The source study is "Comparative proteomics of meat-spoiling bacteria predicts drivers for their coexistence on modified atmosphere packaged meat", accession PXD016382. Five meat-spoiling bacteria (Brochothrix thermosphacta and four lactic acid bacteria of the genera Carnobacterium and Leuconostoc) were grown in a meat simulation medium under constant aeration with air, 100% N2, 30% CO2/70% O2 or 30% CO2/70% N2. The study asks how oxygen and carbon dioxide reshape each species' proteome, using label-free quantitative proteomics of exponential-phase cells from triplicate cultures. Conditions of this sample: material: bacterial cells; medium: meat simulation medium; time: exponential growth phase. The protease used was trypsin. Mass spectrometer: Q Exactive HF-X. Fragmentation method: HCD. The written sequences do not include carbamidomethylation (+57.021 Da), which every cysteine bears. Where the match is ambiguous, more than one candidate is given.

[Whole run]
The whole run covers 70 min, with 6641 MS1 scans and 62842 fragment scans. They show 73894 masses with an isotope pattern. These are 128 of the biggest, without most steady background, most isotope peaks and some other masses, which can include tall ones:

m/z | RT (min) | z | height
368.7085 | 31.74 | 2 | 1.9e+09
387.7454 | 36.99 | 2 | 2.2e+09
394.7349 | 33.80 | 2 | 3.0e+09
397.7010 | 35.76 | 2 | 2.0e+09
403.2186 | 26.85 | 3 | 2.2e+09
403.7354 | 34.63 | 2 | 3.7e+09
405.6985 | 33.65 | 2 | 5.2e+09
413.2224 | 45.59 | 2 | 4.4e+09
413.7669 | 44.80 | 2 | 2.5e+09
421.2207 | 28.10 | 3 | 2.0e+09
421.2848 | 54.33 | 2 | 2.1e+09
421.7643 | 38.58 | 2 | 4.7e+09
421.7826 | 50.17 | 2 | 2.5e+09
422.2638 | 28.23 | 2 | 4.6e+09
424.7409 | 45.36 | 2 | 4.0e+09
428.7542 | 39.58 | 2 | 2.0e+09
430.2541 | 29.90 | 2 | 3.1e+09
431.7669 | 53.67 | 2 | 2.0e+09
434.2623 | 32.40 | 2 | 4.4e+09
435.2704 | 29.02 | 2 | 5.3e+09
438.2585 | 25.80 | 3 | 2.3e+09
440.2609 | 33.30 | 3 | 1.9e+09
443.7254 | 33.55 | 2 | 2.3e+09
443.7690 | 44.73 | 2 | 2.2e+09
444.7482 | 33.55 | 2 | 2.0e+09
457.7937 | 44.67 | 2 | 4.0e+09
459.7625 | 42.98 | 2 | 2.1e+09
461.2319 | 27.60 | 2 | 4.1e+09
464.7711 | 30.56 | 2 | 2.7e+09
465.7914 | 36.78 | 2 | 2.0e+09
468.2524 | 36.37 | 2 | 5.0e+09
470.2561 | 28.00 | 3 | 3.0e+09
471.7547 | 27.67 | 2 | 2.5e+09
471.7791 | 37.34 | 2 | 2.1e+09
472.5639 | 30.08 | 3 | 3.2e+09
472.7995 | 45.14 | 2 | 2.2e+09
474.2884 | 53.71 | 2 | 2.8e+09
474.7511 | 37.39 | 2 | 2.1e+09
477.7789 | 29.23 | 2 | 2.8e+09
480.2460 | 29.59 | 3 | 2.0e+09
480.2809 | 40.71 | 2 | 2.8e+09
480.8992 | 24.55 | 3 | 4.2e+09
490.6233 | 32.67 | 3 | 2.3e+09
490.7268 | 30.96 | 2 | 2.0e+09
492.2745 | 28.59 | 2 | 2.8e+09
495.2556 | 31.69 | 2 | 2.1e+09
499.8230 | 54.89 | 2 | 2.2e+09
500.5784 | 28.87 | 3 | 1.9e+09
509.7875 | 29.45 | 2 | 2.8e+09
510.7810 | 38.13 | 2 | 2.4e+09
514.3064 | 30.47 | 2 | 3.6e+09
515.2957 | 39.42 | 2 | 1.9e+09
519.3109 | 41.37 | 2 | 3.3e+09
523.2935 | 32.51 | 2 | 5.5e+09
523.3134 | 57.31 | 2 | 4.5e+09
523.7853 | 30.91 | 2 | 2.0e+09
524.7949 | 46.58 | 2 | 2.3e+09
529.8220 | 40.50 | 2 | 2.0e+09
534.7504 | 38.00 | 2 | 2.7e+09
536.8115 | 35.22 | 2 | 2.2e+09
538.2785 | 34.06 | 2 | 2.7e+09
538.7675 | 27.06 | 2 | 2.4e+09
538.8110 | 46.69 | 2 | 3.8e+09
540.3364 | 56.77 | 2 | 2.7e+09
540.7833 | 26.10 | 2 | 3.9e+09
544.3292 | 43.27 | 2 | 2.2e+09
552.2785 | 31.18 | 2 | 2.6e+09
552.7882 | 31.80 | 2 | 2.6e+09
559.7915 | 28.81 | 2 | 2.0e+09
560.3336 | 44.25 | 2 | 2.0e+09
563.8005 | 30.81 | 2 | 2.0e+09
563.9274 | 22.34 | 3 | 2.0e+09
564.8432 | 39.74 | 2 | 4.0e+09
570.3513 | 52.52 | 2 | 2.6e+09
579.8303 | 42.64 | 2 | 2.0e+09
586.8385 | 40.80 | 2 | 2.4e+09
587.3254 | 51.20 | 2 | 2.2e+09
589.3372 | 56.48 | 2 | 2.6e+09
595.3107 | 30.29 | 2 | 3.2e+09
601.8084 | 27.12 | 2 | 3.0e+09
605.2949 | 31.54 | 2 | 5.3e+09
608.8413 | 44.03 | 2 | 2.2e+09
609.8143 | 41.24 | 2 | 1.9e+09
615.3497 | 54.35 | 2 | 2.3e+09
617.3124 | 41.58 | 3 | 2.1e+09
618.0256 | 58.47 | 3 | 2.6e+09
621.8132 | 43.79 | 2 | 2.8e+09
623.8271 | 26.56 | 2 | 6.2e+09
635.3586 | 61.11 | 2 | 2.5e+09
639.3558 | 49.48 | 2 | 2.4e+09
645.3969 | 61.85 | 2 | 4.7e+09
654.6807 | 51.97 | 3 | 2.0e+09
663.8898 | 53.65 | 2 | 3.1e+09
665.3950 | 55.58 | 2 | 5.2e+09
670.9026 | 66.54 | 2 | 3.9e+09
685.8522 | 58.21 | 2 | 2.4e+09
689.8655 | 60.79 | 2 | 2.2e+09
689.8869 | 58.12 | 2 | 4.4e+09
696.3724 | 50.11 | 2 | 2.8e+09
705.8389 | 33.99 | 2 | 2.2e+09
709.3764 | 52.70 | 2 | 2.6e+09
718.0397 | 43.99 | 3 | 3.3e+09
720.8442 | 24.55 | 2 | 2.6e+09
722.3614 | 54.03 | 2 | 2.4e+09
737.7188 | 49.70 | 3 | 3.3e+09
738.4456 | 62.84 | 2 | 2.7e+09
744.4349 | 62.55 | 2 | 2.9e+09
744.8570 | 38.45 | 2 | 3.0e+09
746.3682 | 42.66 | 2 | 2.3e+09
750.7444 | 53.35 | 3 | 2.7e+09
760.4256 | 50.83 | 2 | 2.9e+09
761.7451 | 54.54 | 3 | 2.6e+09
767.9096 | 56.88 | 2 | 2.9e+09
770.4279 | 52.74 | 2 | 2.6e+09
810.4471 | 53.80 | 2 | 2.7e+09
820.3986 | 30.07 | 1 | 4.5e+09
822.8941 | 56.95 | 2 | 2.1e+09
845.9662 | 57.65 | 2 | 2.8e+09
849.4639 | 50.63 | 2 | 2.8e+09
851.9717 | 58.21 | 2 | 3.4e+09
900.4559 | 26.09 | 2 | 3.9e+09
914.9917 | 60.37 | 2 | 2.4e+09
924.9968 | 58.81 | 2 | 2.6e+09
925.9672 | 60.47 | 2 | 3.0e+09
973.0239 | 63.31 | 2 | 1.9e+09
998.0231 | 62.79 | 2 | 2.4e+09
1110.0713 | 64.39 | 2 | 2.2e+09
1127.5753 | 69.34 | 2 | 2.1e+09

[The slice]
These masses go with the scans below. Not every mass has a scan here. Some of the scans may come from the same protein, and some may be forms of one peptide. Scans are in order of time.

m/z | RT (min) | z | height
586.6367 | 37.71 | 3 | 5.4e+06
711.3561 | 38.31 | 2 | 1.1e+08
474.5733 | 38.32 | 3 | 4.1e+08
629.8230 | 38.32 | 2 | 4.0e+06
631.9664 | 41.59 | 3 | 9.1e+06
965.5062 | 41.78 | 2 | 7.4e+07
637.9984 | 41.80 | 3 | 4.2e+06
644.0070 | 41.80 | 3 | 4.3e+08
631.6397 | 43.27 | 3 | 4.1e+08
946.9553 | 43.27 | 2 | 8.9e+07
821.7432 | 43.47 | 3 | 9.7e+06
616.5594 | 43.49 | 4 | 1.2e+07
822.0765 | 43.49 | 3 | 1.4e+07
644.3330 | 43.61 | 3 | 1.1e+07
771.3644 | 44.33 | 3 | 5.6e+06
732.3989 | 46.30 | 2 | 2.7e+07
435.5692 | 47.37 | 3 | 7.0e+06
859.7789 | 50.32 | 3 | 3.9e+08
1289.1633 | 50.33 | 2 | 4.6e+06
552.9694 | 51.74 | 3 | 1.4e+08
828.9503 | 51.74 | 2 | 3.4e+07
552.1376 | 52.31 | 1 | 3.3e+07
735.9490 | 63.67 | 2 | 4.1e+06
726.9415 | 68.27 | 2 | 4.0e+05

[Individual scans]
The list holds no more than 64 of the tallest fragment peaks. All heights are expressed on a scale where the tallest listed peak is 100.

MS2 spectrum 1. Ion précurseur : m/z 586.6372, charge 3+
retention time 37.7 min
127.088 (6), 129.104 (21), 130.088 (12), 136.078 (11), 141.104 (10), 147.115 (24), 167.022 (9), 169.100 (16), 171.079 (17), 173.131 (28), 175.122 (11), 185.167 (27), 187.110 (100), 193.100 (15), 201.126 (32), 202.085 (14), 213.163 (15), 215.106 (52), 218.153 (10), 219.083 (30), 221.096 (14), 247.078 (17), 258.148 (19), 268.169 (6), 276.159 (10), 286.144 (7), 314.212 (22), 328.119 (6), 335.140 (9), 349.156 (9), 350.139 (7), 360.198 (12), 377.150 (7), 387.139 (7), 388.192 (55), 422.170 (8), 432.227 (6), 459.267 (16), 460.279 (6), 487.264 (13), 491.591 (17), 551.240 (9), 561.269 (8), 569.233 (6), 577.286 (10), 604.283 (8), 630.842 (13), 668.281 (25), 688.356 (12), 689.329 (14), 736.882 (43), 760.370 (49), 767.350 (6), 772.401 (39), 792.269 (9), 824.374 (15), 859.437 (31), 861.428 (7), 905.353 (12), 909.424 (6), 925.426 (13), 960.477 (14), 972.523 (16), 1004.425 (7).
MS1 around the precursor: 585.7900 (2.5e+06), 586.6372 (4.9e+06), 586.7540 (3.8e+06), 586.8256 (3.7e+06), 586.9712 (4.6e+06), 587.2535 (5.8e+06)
Peptide: DVAPDSGHKYVEALEK
Estimated confidence: very likely
Protein: 2,3-bisphosphoglycerate-independent phosphoglycerate mutase (gpmI, A0AAW9K1F3)
Peak annotations: 187.110 a2; 215.106 b2; 736.882 y13++; 772.401 y14++; 147.115 y1; 129.104 y1-H2O; 258.148 a3; 491.591 y13+++; 630.842 y11++; 130.088 y1-NH3; 688.356 y12++; 136.078 immonium Y; 276.159 y2; 286.144 b3; 268.169 internal VAP; 460.279 y4
Further peaks fit a co-eluting peptide: SIIVAQEAADR (2+), giving 175.122 y1; 201.126 b2; 314.212 b3; 432.227 y4; 561.269 y5; 689.329 y6; 760.370 y7; 859.437 y8; 972.523 y9

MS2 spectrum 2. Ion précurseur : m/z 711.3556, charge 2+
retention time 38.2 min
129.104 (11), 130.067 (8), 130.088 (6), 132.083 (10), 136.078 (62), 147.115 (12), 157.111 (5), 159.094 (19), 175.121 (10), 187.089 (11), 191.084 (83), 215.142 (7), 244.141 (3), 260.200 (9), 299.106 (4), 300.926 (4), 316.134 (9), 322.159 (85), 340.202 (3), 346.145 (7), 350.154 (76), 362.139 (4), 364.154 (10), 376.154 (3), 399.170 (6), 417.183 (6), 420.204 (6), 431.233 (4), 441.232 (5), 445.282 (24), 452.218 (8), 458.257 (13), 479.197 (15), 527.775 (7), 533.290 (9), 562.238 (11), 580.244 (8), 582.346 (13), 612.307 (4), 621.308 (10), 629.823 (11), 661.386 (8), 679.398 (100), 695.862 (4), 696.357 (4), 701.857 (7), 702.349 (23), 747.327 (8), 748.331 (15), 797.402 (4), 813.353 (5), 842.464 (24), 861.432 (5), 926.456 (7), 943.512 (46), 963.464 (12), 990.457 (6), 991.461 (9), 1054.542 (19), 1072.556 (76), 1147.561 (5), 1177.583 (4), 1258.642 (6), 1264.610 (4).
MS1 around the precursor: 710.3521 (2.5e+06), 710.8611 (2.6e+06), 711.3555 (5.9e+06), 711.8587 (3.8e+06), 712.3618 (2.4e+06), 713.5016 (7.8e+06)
Peptide: YWETYPHGQLK
Estimated confidence: near certain
Protein: 2,3-bisphosphoglycerate-independent phosphoglycerate mutase (gpmI, A0AAW9K1F3)
Peak annotations: 679.398 y6; 322.159 a2; 350.154 b2; 1072.556 y9; 136.078 immonium Y; 943.512 y8; 445.282 y4; 842.464 y7; 702.349 parent-H2O++; 1054.542 y9-H2O; 159.094 immonium W; 479.197 b3; 582.346 y5; 147.115 y1; 562.238 b4-H2O; 629.823 y10++; 129.104 y1-H2O; 621.308 y10-NH3++; 533.290 internal PHGQL; 260.200 y2; 316.134 internal WE; 580.244 b4; 527.775 y9-H2O++; 420.204 internal PHGQ; 417.183 internal WET; 1258.642 y10; 399.170 internal WET-H2O; 130.088 y1-NH3; 340.202 y6++
Further peaks fit a co-eluting peptide: RSPSSVGYEPWR (2+), giving 175.121 y1; 244.141 b2; 458.257 y3; 963.464 b9; 1177.583 y10; 1264.610 y11

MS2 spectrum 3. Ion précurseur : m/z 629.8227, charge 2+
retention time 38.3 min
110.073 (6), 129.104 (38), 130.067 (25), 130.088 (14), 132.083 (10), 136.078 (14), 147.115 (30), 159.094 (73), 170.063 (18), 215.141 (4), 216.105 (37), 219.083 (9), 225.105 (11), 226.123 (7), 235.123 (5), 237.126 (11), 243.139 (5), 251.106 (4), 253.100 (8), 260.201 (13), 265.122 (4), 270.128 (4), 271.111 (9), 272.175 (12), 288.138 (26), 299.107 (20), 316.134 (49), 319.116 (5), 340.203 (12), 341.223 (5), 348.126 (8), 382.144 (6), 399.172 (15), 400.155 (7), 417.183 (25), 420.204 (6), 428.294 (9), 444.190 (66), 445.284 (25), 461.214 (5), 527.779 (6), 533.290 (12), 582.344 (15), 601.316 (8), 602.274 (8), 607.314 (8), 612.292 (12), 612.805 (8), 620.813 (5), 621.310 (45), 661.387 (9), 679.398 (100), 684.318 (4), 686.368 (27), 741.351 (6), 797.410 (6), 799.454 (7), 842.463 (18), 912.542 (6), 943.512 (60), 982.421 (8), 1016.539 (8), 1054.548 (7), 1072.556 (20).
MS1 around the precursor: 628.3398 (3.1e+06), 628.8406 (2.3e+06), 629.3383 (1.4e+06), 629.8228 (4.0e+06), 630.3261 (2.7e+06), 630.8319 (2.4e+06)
Relative to scan 2, the neutral mass is about 163.07 Da lighter. The two peak together, so the shorter may have broken off the longer in the ion source. The peaks in common include scan 2's y2, y4, y5, y6, y6++, y7, y8 and y9. Moved by the same mass: scan 2's b3 to 316.134 (b2 here), b4 to 417.183 (b3 here).
Peptide: WETYPHGQLK
Estimated confidence: near certain
Protein: 2,3-bisphosphoglycerate-independent phosphoglycerate mutase (gpmI, A0AAW9K1F3)
Peak annotations: 679.398 y6; 159.094 immonium W; 943.512 y8; 316.134 b2; 621.310 parent-NH3++; 129.104 y1-H2O; 147.115 y1; 288.138 a2; 445.284 y4; 417.183 b3; 1072.556 y9; 842.463 y7; 582.344 y5; 399.172 b3-H2O; 136.078 immonium Y; 130.088 y1-NH3; 260.201 y2; 533.290 internal PHGQL; 340.203 y6++; 237.126 internal TY-CO; 982.421 b8-NH3; 1054.548 y9-H2O; 420.204 internal PHGQ; 527.779 y9-H2O++; 110.073 immonium H; 235.123 internal PH; 620.813 parent-H2O++; 265.122 internal TY

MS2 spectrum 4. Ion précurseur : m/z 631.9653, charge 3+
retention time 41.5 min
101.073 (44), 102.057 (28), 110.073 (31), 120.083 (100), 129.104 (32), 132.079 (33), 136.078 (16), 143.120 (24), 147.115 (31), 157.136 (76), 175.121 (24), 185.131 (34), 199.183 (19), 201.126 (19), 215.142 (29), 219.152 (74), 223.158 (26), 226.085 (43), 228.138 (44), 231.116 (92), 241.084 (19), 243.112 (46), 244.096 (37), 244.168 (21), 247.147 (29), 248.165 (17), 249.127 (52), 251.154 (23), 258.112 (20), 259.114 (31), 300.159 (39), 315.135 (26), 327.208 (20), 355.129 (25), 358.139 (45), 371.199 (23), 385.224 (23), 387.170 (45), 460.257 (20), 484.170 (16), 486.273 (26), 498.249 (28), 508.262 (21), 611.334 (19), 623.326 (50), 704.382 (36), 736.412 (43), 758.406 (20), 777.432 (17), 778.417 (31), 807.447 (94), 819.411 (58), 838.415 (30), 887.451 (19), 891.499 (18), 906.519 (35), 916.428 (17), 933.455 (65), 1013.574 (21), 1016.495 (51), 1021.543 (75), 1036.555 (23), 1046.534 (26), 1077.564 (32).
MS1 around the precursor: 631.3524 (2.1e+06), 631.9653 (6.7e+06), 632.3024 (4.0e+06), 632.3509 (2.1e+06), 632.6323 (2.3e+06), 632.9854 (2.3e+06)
Peptide: EFQENEALNN(deam)AFTHTK
Estimated confidence: very likely
Protein: 2,3-bisphosphoglycerate-independent phosphoglycerate mutase (gpmI, A0AAW9K1F3)
Peak annotations: 120.083 immonium F; 933.455 y8; 819.411 y7; 249.127 a2; 387.170 b3-H2O; 101.073 immonium Q; 704.382 y6; 129.104 y1-H2O; 259.114 b2-H2O; 147.115 y1; 110.073 immonium H; 102.057 a1; 315.135 internal NEA; 486.273 y4; 1046.534 y9; 385.224 y3; 248.165 y2; 916.428 y8-NH3

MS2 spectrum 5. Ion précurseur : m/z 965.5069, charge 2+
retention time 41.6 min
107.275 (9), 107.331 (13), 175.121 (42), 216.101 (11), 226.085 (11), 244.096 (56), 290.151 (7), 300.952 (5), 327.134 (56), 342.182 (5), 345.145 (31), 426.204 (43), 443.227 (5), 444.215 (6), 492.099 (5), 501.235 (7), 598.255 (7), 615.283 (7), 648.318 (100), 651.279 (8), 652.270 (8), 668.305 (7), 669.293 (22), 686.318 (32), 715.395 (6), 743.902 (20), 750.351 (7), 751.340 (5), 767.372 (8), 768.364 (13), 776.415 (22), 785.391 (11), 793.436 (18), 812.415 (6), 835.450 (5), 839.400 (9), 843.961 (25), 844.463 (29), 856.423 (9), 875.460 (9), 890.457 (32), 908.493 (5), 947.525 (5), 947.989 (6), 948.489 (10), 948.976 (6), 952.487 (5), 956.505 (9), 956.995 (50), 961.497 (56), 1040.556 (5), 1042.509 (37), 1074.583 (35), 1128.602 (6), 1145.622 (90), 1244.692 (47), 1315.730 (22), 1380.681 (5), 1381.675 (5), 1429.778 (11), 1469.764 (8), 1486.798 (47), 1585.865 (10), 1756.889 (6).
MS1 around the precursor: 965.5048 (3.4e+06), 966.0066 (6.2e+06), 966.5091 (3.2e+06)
Peptide: NETVGNAVALANKPNFDR
Estimated confidence: near certain
Protein: a variant or close relative of 2,3-bisphosphoglycerate-independent phosphoglycerate mutase (gpmI, A0AAW9K1F3)
Peak annotations: 648.318 y5; 1145.622 y10; 244.096 b2; 961.497 y8; 327.134 b3-H2O; 956.995 parent-NH3++; 1486.798 y14; 1244.692 y11; 426.204 b4-H2O; 175.121 y1; 1074.583 y9; 686.318 b7; 890.457 y7; 345.145 b3; 844.463 y16++ isotope; 843.961 y16++; 776.415 y6; 1315.730 y12; 669.293 b7-NH3; 743.902 y14++; 793.436 y15++; 768.364 b8-NH3; 1429.778 y13; 785.391 b8; 216.101 a2; 226.085 b2-H2O; 1585.865 y15; 956.505 parent-H2O++; 856.423 b9; 839.400 b9-NH3; 1469.764 y14-NH3; 767.372 b8-H2O; 668.305 b7-H2O; 501.235 b5; 598.255 b6-NH3; 290.151 y2; 615.283 b6; 812.415 b16-NH3++; 715.395 y13++; 444.215 b4; 1128.602 y10-NH3; 342.182 internal VGNA; 835.450 y16-NH3++; 952.487 b10-NH3; 1040.556 b11

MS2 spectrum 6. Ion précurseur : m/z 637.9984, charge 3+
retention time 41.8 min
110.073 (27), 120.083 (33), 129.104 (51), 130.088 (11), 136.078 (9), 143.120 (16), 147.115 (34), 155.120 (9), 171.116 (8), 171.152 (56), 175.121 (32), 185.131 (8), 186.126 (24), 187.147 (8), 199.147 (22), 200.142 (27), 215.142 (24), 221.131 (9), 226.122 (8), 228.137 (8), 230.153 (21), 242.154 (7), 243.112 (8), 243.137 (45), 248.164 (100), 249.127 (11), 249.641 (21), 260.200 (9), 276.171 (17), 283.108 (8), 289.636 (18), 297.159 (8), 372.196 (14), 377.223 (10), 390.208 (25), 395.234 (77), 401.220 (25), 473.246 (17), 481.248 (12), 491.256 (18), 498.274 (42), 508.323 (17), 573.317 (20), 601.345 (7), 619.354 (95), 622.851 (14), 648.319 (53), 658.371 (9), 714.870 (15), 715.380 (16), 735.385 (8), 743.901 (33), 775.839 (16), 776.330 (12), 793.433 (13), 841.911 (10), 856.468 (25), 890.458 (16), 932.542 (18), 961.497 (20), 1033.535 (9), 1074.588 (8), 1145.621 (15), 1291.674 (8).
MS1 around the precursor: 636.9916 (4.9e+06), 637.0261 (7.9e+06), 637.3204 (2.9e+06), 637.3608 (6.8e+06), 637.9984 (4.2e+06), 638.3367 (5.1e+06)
Compared with scan 5, the neutral mass is about 18.03 Da lighter. The peaks in common include scan 5's y5, y7, y8, y9, y10, y13++, y14++ and y15++.
Peptide: NET(-h2o)VGNAVALANKPNFDR
Estimated confidence: toss-up
Not ruled out: NE(-h2o)TVGNAVALANKPNFDR [long shot]
The doubt is over which residue is modified.
Protein: a variant or close relative of 2,3-bisphosphoglycerate-independent phosphoglycerate mutase (gpmI, A0AAW9K1F3)
Peak annotations (first sequence): 648.319 y5; 743.901 y14++; 120.083 immonium F; 175.121 y1; 961.497 y8; 573.317 y10++; 890.458 y7; 715.380 y13++; 1145.621 y10; 622.851 y11++; 793.433 y15++; 481.248 y8++; 658.371 y12++; 735.385 y14-NH3++; 1074.588 y9; 243.112 internal GNA; 242.154 internal AVA

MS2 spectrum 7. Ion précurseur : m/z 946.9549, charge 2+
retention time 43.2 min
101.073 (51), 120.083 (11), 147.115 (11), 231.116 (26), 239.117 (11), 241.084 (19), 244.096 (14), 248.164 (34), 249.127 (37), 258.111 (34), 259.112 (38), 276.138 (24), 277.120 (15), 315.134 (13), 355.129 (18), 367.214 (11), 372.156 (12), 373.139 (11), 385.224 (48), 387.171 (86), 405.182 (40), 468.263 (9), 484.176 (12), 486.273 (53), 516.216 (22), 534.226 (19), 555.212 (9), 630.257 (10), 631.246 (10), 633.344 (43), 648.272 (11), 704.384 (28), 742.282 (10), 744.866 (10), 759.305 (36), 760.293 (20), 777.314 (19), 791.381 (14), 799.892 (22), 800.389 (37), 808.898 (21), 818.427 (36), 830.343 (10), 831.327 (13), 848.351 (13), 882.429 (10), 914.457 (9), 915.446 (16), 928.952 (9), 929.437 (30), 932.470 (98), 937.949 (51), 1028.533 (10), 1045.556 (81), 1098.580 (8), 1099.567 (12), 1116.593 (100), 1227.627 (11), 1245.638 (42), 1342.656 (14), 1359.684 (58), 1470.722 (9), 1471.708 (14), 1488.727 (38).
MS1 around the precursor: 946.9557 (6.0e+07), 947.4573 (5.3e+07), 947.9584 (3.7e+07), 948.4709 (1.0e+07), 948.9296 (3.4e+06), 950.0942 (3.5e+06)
Against scan 4, this peptide measures about 0.98 Da lighter. The peaks in common include that scan's y1, y2, y3, y4 and y6. Moved by the same mass: that scan's y7 to 818.427, y8 to 932.470, y9 to 1045.556.
Peptide: EFQENEALNNAFTHTK
Estimated confidence: near certain
Protein: 2,3-bisphosphoglycerate-independent phosphoglycerate mutase (gpmI, A0AAW9K1F3)
Peak annotations: 1116.593 y10; 932.470 y8; 387.171 b3-H2O; 1045.556 y9; 1359.684 y12; 486.273 y4; 101.073 immonium Q; 937.949 parent-H2O++; 385.224 y3; 633.344 y5; 1245.638 y11; 405.182 b3; 1488.727 y13; 259.112 b2-H2O; 249.127 a2; 800.389 y14-NH3++; 759.305 b6-H2O; 818.427 y7; 258.111 internal QE; 248.164 y2; 704.384 y6; 276.138 internal FQ; 799.892 y14-H2O++; 516.216 b4-H2O; 808.898 y14++; 760.293 b6-NH3; 777.314 b6; 534.226 b4; 355.129 internal ENE-H2O; 915.446 y8-NH3; 277.120 b2; 1342.656 y12-NH3; 244.096 internal EN; 1471.708 y13-NH3; 831.327 b7-NH3; 315.134 internal NEA; 848.351 b7; 1099.567 y10-NH3; 372.156 internal QEN; 373.139 internal ENE; 1227.627 y11-H2O; 120.083 immonium F; 367.214 y3-H2O; 239.117 internal TH; 648.272 b5; 147.115 y1; 882.429 y15++; 631.246 b5-NH3; 1028.533 y9-NH3; 744.866 y13++; 630.257 b5-H2O; 830.343 b7-H2O; 1470.722 y13-H2O; 468.263 y4-H2O; 914.457 y8-H2O; 1098.580 y10-H2O

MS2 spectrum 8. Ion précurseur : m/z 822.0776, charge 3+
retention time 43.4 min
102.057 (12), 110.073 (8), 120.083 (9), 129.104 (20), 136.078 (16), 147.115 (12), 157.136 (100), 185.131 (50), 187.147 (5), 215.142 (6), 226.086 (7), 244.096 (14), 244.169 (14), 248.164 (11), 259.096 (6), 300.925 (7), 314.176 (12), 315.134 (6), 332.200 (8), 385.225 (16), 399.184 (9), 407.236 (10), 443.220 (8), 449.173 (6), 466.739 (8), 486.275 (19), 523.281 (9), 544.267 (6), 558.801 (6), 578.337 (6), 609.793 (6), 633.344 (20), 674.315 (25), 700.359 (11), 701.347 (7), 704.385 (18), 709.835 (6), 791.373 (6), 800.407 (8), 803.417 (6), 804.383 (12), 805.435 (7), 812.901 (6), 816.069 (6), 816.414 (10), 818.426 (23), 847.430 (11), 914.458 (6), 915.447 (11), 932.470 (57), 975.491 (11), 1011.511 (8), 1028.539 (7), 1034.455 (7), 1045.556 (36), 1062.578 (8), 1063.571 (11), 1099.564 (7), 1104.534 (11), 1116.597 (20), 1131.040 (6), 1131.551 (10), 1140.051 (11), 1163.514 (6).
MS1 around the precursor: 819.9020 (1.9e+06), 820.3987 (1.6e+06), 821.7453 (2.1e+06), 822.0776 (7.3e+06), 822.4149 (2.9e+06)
Peptide: AIEEKEFQENEALNNAFTHTK at M+1
Estimated confidence: near certain
Protein: 2,3-bisphosphoglycerate-independent phosphoglycerate mutase (gpmI, A0AAW9K1F3)
Peak annotations: 157.136 a2; 932.470 y8; 185.131 b2; 1045.556 y9; 674.315 b11++; 818.426 y7; 129.104 y1-H2O; 1116.597 y10; 633.344 y5; 486.275 y4; 704.385 y6; 385.225 y3; 244.096 internal EN; 147.115 y1; 314.176 b3; 102.057 immonium E; 1140.051 y19++; 248.164 y2; 915.447 y8-NH3; 700.359 b6; 975.491 b8; 847.430 b7; 1104.534 b9; 1131.551 y19-H2O++ isotope; 523.281 y9++; 120.083 immonium F; 110.073 immonium H; 443.220 b4; 466.739 y8++; 1099.564 y10-NH3; 1028.539 y9-NH3; 226.086 internal EN-H2O; 609.793 b10++; 914.458 y8-H2O; 259.096 internal EE; 558.801 y10++; 816.069 parent-NH3+++; 1131.040 y19-H2O++; 315.134 internal NEA; 709.835 b12++

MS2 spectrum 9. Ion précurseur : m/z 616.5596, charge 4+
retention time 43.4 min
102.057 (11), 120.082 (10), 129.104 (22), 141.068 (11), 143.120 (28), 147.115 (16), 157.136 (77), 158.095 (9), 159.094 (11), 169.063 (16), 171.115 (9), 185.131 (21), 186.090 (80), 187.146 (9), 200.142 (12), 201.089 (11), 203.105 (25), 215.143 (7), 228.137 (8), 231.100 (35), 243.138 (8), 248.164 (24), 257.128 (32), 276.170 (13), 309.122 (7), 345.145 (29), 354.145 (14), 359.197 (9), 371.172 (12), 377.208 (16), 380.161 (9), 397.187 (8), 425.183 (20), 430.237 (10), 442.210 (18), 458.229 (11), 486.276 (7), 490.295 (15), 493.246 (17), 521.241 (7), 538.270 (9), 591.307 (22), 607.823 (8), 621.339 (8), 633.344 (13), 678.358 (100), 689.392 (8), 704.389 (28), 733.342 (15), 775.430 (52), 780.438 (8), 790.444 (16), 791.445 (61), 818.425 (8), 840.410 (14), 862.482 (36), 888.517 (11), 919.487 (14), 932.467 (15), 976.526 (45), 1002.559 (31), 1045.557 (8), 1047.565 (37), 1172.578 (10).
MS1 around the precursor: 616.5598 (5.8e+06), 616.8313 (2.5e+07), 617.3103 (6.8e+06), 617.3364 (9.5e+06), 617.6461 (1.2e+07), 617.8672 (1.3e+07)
Relative to scan 7, the neutral mass is about 570.31 Da heavier. Recurring here: that scan's y1, y2, y4, y5, y6, y7, y8 and y9.
Peptide: AIEEKEFQENEALNNAFTHTK
Estimated confidence: very likely
Protein: 2,3-bisphosphoglycerate-independent phosphoglycerate mutase (gpmI, A0AAW9K1F3)
Peak annotations: 157.136 a2; 704.389 y6; 248.164 y2; 129.104 y1-H2O; 185.131 b2; 147.115 y1; 932.467 y8; 633.344 y5; 102.057 immonium E; 458.229 y8-NH3++; 120.082 immonium F; 538.270 y18++++; 1045.557 y9; 818.425 y7; 486.276 y4
Further peaks fit a co-eluting peptide: ANANALGMIETK (2+), giving 186.090 b2; 257.128 b3; 371.172 b4; 377.208 y3; 442.210 b5; 490.295 y4; 621.339 y5; 678.358 y6; 791.445 y7; 862.482 y8; 976.526 y9; 1047.565 y10

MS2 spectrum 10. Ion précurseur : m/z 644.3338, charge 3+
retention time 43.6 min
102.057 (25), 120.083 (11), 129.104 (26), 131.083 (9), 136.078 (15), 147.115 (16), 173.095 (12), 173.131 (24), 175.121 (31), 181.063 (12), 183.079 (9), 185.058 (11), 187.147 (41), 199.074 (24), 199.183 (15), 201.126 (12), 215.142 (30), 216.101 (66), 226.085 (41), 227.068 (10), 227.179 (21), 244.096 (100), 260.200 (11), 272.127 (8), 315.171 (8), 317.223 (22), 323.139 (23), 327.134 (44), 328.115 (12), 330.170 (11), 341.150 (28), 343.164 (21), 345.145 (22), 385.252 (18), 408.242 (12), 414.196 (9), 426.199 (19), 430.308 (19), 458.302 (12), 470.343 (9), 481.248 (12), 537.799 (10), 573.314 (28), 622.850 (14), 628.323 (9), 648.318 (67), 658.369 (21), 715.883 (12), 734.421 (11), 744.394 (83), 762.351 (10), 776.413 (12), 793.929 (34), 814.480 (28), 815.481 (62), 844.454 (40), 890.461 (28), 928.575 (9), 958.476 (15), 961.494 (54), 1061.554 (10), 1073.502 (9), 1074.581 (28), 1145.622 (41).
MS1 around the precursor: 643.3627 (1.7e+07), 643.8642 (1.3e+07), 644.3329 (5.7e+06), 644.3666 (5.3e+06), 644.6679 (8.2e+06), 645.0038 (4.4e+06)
Relative to scan 5, this peptide measures about 0.98 Da heavier. Recurring here: that scan's b3, y1, y5, y6, y7, y8, y9 and y10. Shifted by that mass, divided by the ion's charge: that scan's y13++ to 715.883, y14++ to 744.394, y15++ to 793.929, y16++ to 844.454.
Peptide: NETVGN(deam)AVALANKPNFDR
Estimated confidence: near certain
Protein: a variant or close relative of 2,3-bisphosphoglycerate-independent phosphoglycerate mutase (gpmI, A0AAW9K1F3)
Peak annotations: 244.096 b2; 744.394 y14++; 648.318 y5; 216.101 a2; 961.494 y8; 327.134 b3-H2O; 1145.622 y10; 226.085 b2-H2O; 844.454 y16++; 793.929 y15++; 175.121 y1; 573.314 y10++; 1074.581 y9; 890.461 y7; 102.057 immonium E; 173.131 internal TV-CO; 345.145 b3; 658.369 y12++; 343.164 internal VGN(deam)A; 426.199 b4-H2O; 622.850 y11++; 328.115 b3-NH3; 201.126 internal TV; 481.248 y8++; 715.883 y13++; 776.413 y6; 330.170 internal ETV; 120.083 immonium F; 537.799 y9++; 227.068 b2-NH3; 272.127 internal VGN(deam)

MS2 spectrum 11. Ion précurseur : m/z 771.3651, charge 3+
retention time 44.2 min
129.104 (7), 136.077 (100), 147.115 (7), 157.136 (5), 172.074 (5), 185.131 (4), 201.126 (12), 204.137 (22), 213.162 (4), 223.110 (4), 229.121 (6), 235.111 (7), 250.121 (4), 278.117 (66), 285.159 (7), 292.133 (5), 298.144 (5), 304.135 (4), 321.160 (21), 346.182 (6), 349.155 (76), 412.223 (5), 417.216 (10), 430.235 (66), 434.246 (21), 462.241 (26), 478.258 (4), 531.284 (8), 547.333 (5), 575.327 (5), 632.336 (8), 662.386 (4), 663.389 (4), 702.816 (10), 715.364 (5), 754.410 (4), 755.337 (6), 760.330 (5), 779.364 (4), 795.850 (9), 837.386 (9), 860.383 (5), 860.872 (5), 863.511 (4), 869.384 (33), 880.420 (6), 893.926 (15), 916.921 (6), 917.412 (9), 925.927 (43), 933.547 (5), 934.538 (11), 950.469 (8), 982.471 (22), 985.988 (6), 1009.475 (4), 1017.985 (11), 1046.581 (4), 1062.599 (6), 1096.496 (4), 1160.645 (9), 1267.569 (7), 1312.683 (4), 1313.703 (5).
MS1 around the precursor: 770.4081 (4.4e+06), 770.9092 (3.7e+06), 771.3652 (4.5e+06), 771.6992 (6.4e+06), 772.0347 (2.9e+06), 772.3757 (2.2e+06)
Peptide: GGYAIIFADHGNSETM(ox)TTPEGK
Estimated confidence: near certain
Protein: a variant or close relative of 2,3-bisphosphoglycerate-independent phosphoglycerate mutase (gpmI, A0AAW9K1F3)
Peak annotations: 136.077 immonium Y; 349.155 b4; 430.235 y4; 278.117 b3; 925.927 y17++; 869.384 y16++; 462.241 b5; 982.471 y18++; 204.137 y2; 434.246 a5; 321.160 a4; 893.926 y17-CH4SO++; 1017.985 y19++; 702.816 y13++; 837.386 y16-CH4SO++; 917.412 y17-NH3++; 795.850 y15++; 632.336 y6; 950.469 y18-CH4SO++; 531.284 y5; 129.104 y1-H2O; 1267.569 y12; 235.111 internal YA; 147.115 y1; 880.420 y8; 916.921 y17-H2O++; 985.988 y19-CH4SO++; 575.327 b6; 860.872 y16-NH3++; 412.223 y4-H2O; 157.136 internal AI-CO; 292.133 internal GYA; 547.333 a6; 860.383 y16-H2O++; 760.330 y14++; 172.074 internal GN; 185.131 internal AI; 250.121 a3; 779.364 y7; 1009.475 y19-NH3++; 1096.496 y10

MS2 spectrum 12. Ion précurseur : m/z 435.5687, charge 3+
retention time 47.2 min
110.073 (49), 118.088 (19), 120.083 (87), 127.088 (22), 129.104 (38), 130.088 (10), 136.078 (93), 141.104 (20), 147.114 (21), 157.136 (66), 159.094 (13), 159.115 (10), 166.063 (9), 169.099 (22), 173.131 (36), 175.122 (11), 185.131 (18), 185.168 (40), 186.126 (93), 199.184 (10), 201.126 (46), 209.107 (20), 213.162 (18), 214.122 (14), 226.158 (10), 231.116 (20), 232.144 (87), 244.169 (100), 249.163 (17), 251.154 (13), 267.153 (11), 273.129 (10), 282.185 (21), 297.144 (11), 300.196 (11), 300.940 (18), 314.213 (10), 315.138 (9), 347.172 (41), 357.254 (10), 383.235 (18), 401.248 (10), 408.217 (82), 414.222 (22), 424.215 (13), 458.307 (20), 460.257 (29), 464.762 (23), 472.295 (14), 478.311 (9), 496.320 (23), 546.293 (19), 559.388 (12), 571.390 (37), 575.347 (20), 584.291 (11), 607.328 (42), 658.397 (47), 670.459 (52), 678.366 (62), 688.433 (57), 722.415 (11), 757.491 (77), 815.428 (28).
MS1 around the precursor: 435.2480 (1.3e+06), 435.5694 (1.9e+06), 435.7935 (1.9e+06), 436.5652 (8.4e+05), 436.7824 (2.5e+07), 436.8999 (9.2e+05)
Peptide: NVYIHAFLDGR
Estimated confidence: near certain
Protein: 2,3-bisphosphoglycerate-independent phosphoglycerate mutase (gpmI, A0AAW9K1F3)
Peak annotations: 186.126 a2; 136.078 immonium Y; 232.144 y2; 120.083 immonium F; 408.217 y7++; 678.366 y6; 110.073 immonium H; 607.328 y5; 347.172 y3; 460.257 y4; 815.428 y7; 464.762 y8++; 414.222 b7-H2O++; 209.107 internal HA; 546.293 y9++; 214.122 b2; 251.154 internal IH; 175.122 y1
Further peaks fit a co-eluting peptide: ISVITIPK (2+), giving 147.114 y1; 201.126 b2; 244.169 y2; 300.196 b3; 357.254 y3; 458.307 y4; 571.390 y5; 670.459 y6; 757.491 y7

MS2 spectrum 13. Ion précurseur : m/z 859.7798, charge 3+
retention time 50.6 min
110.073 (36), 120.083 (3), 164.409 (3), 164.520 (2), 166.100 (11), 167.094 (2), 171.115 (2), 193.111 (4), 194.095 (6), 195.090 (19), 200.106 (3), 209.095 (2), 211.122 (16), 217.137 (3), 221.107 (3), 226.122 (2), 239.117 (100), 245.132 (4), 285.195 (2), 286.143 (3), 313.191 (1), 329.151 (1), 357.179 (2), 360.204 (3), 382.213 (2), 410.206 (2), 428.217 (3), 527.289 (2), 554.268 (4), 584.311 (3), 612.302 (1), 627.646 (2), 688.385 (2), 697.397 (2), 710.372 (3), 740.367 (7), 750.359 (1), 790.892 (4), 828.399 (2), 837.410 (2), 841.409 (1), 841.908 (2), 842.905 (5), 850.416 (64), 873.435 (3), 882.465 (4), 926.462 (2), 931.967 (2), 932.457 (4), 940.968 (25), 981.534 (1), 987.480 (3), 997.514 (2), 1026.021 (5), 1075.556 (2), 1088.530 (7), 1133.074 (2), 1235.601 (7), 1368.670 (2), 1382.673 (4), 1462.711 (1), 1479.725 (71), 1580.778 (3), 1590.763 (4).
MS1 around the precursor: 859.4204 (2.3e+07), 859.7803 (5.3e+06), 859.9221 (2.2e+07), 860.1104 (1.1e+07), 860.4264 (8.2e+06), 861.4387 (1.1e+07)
Peptide: AAGLDVGLPVGQMGNSEVGHTNIGAGR
Estimated confidence: near certain
Protein: 2,3-bisphosphoglycerate-independent phosphoglycerate mutase (gpmI, A0AAW9K1F3)
Peak annotations: 110.073 immonium H; 940.968 y19++; 1026.021 y21++; 842.905 y17++; 932.457 y19-NH3++; 882.465 y9; 987.480 b21-NH3++; 360.204 y4; 200.106 b3; 428.217 b5; 584.311 b7; 286.143 internal GLD; 382.213 internal PVGQ; 285.195 a4; 357.179 internal AGLD; 1368.670 y14; 931.967 y19-H2O++; 688.385 y7; 1133.074 y23++; 697.397 b8; 410.206 b5-H2O; 527.289 b6; 1075.556 y22++; 997.514 y20++; 981.534 y10; 313.191 b4; 750.359 y15++

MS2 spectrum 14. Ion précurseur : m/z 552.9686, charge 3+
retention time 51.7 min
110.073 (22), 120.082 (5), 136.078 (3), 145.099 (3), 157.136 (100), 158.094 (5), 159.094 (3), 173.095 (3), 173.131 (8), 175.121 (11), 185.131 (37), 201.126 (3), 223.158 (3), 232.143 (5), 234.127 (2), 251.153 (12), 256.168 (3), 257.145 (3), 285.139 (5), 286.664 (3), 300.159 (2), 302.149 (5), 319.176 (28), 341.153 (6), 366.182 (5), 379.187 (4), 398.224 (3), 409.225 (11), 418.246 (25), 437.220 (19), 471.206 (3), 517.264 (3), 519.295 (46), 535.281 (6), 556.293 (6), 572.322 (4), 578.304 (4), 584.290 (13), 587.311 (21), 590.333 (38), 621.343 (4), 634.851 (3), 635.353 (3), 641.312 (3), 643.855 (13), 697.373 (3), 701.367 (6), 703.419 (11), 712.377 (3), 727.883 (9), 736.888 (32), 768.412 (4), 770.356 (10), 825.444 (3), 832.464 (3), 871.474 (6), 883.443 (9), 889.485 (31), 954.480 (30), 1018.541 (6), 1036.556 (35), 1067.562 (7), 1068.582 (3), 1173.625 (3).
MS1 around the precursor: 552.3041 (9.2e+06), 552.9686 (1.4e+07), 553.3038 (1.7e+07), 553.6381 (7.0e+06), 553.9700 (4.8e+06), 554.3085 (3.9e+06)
Peptide: ALADLHFGEIATVSGR
Estimated confidence: near certain
Protein: 2,3-bisphosphoglycerate-independent phosphoglycerate mutase (gpmI, A0AAW9K1F3)
Peak annotations: 157.136 a2; 519.295 y5; 590.333 y6; 185.131 b2; 1036.556 y10; 736.888 y14++; 889.485 y9; 954.480 b9; 319.176 y3; 418.246 y4; 110.073 immonium H; 587.311 y11++; 437.220 internal ADLH; 643.855 y12++; 251.153 internal LH; 175.121 y1; 703.419 y7; 727.883 y14-H2O++; 173.131 internal TV-CO; 1067.562 b10; 871.474 y9-H2O; 1018.541 y10-H2O; 701.367 y13++; 366.182 internal DLH; 232.143 y2; 285.139 internal HF; 158.094 y1-NH3; 302.149 y3-NH3; 120.082 immonium F; 572.322 y6-H2O; 768.412 b7; 621.343 b6; 578.304 y11-H2O++; 398.224 internal LHF; 471.206 internal HFGE; 832.464 y8; 201.126 internal TV; 223.158 internal LH-CO; 173.095 internal AT; 635.353 y12-H2O++ isotope; 257.145 internal HF-CO; 145.099 internal AT-CO; 256.168 b3; 634.851 y12-H2O++; 286.664 y6-H2O++; 1173.625 y11; 300.159 internal LAD

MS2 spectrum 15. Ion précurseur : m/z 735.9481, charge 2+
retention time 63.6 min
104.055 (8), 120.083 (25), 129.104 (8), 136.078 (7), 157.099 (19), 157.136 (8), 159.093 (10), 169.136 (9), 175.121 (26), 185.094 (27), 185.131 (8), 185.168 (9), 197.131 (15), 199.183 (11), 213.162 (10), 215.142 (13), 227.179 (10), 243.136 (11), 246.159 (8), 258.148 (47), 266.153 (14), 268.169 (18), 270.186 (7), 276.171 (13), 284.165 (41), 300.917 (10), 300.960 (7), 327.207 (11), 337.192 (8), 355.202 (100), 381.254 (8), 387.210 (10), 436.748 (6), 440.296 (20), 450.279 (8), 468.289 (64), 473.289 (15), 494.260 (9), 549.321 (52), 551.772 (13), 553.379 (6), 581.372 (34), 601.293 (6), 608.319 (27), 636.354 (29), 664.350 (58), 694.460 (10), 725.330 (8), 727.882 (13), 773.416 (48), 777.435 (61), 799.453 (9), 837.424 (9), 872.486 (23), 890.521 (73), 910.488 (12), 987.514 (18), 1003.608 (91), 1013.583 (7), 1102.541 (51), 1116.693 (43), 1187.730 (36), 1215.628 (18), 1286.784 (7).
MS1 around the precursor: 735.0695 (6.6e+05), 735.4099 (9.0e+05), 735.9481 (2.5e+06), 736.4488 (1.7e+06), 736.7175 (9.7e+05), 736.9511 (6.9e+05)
Peptide: SPVAIIILDGFGLR
Estimated confidence: near certain
Protein: 2,3-bisphosphoglycerate-independent phosphoglycerate mutase (gpmI, A0AAW9K1F3)
Peak annotations: 355.202 b4; 1003.608 y9; 890.521 y8; 468.289 b5; 777.435 y7; 664.350 y6; 549.321 y5; 1116.693 y10; 284.165 b3; 1187.730 y11; 581.372 b6; 185.094 b2; 175.121 y1; 120.083 immonium F; 157.099 a2; 268.169 internal PVA; 197.131 internal PV; 266.153 b3-H2O; 327.207 a4; 199.183 internal II-CO; 694.460 b7; 227.179 internal II; 169.136 internal PV-CO; 337.192 b4-H2O; 185.131 internal AI; 381.254 internal PVAI; 450.279 b5-H2O; 157.136 internal AI-CO; 553.379 a6

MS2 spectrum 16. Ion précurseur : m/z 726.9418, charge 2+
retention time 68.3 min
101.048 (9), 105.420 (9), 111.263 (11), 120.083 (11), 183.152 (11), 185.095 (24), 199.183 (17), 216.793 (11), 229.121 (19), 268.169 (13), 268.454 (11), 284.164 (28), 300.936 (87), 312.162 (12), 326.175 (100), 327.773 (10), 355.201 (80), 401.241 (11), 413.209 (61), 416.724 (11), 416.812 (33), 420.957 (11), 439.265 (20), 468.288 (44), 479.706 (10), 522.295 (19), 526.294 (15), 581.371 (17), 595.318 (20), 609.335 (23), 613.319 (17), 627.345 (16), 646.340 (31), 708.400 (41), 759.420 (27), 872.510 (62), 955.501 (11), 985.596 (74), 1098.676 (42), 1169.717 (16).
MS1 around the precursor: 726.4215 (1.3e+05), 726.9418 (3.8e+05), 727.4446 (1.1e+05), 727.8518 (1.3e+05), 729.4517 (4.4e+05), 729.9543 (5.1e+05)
Relative to scan 15, the neutral mass is about 18.01 Da lighter. The peaks in common include scan 15's b2, b3, b4, b5 and b6. Shifted by that mass: scan 15's y6 to 646.340, y7 to 759.420, y8 to 872.510, y9 to 985.596, y10 to 1098.676.
Peptide: SPVAIIILD(-h2o)GFGLR
Estimated confidence: likely
Protein: 2,3-bisphosphoglycerate-independent phosphoglycerate mutase (gpmI, A0AAW9K1F3), if the peptide is right
Peak annotations: 355.201 b4; 985.596 y9; 872.510 y8; 468.288 b5; 1098.676 y10; 646.340 y6; 284.164 b3; 759.420 y7; 185.095 b2; 581.371 b6; 1169.717 y11; 268.169 internal PVA; 120.083 immonium F

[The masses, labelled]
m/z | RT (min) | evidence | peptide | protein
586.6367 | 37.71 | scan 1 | DVAPDSGHKYVEALEK | gpmI
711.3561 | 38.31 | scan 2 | YWETYPHGQLK | gpmI
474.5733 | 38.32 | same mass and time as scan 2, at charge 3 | YWETYPHGQLK | gpmI
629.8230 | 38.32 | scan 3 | WETYPHGQLK | gpmI
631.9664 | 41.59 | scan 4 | EFQENEALNN(deam)AFTHTK | gpmI
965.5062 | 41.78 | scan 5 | NETVGNAVALANKPNFDR | a variant or close relative of gpmI
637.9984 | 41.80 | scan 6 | NET(-h2o)VGNAVALANKPNFDR (site uncertain) | a variant or close relative of gpmI
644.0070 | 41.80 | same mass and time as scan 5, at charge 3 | NETVGNAVALANKPNFDR | a variant or close relative of gpmI
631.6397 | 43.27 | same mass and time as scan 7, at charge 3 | EFQENEALNNAFTHTK | gpmI
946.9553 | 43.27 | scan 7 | EFQENEALNNAFTHTK | gpmI
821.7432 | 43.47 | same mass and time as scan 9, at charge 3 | AIEEKEFQENEALNNAFTHTK | gpmI
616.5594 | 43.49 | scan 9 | AIEEKEFQENEALNNAFTHTK | gpmI
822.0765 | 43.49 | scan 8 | AIEEKEFQENEALNNAFTHTK at M+1 | gpmI
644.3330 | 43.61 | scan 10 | NETVGN(deam)AVALANKPNFDR | a variant or close relative of gpmI
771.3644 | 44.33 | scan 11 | GGYAIIFADHGNSETM(ox)TTPEGK | a variant or close relative of gpmI
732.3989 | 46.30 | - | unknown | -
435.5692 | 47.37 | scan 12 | NVYIHAFLDGR | gpmI
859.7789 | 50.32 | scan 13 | AAGLDVGLPVGQMGNSEVGHTNIGAGR | gpmI
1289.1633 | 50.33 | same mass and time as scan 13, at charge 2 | AAGLDVGLPVGQMGNSEVGHTNIGAGR | gpmI
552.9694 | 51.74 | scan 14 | ALADLHFGEIATVSGR | gpmI
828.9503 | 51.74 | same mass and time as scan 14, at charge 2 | ALADLHFGEIATVSGR | gpmI
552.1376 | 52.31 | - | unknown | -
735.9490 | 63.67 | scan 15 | SPVAIIILDGFGLR | gpmI
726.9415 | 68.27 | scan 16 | SPVAIIILD(-h2o)GFGLR (uncertain) | gpmI, if the peptide is right

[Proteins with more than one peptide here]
- Scans 1, 2, 3, 4, 5, 6, 7, 8, 9, 10, 11, 12, 13, 14 and 15: 11 peptides of 2,3-bisphosphoglycerate-independent phosphoglycerate mutase (gpmI, A0AAW9K1F3) or of its close relatives. Scan 16 may belong here too.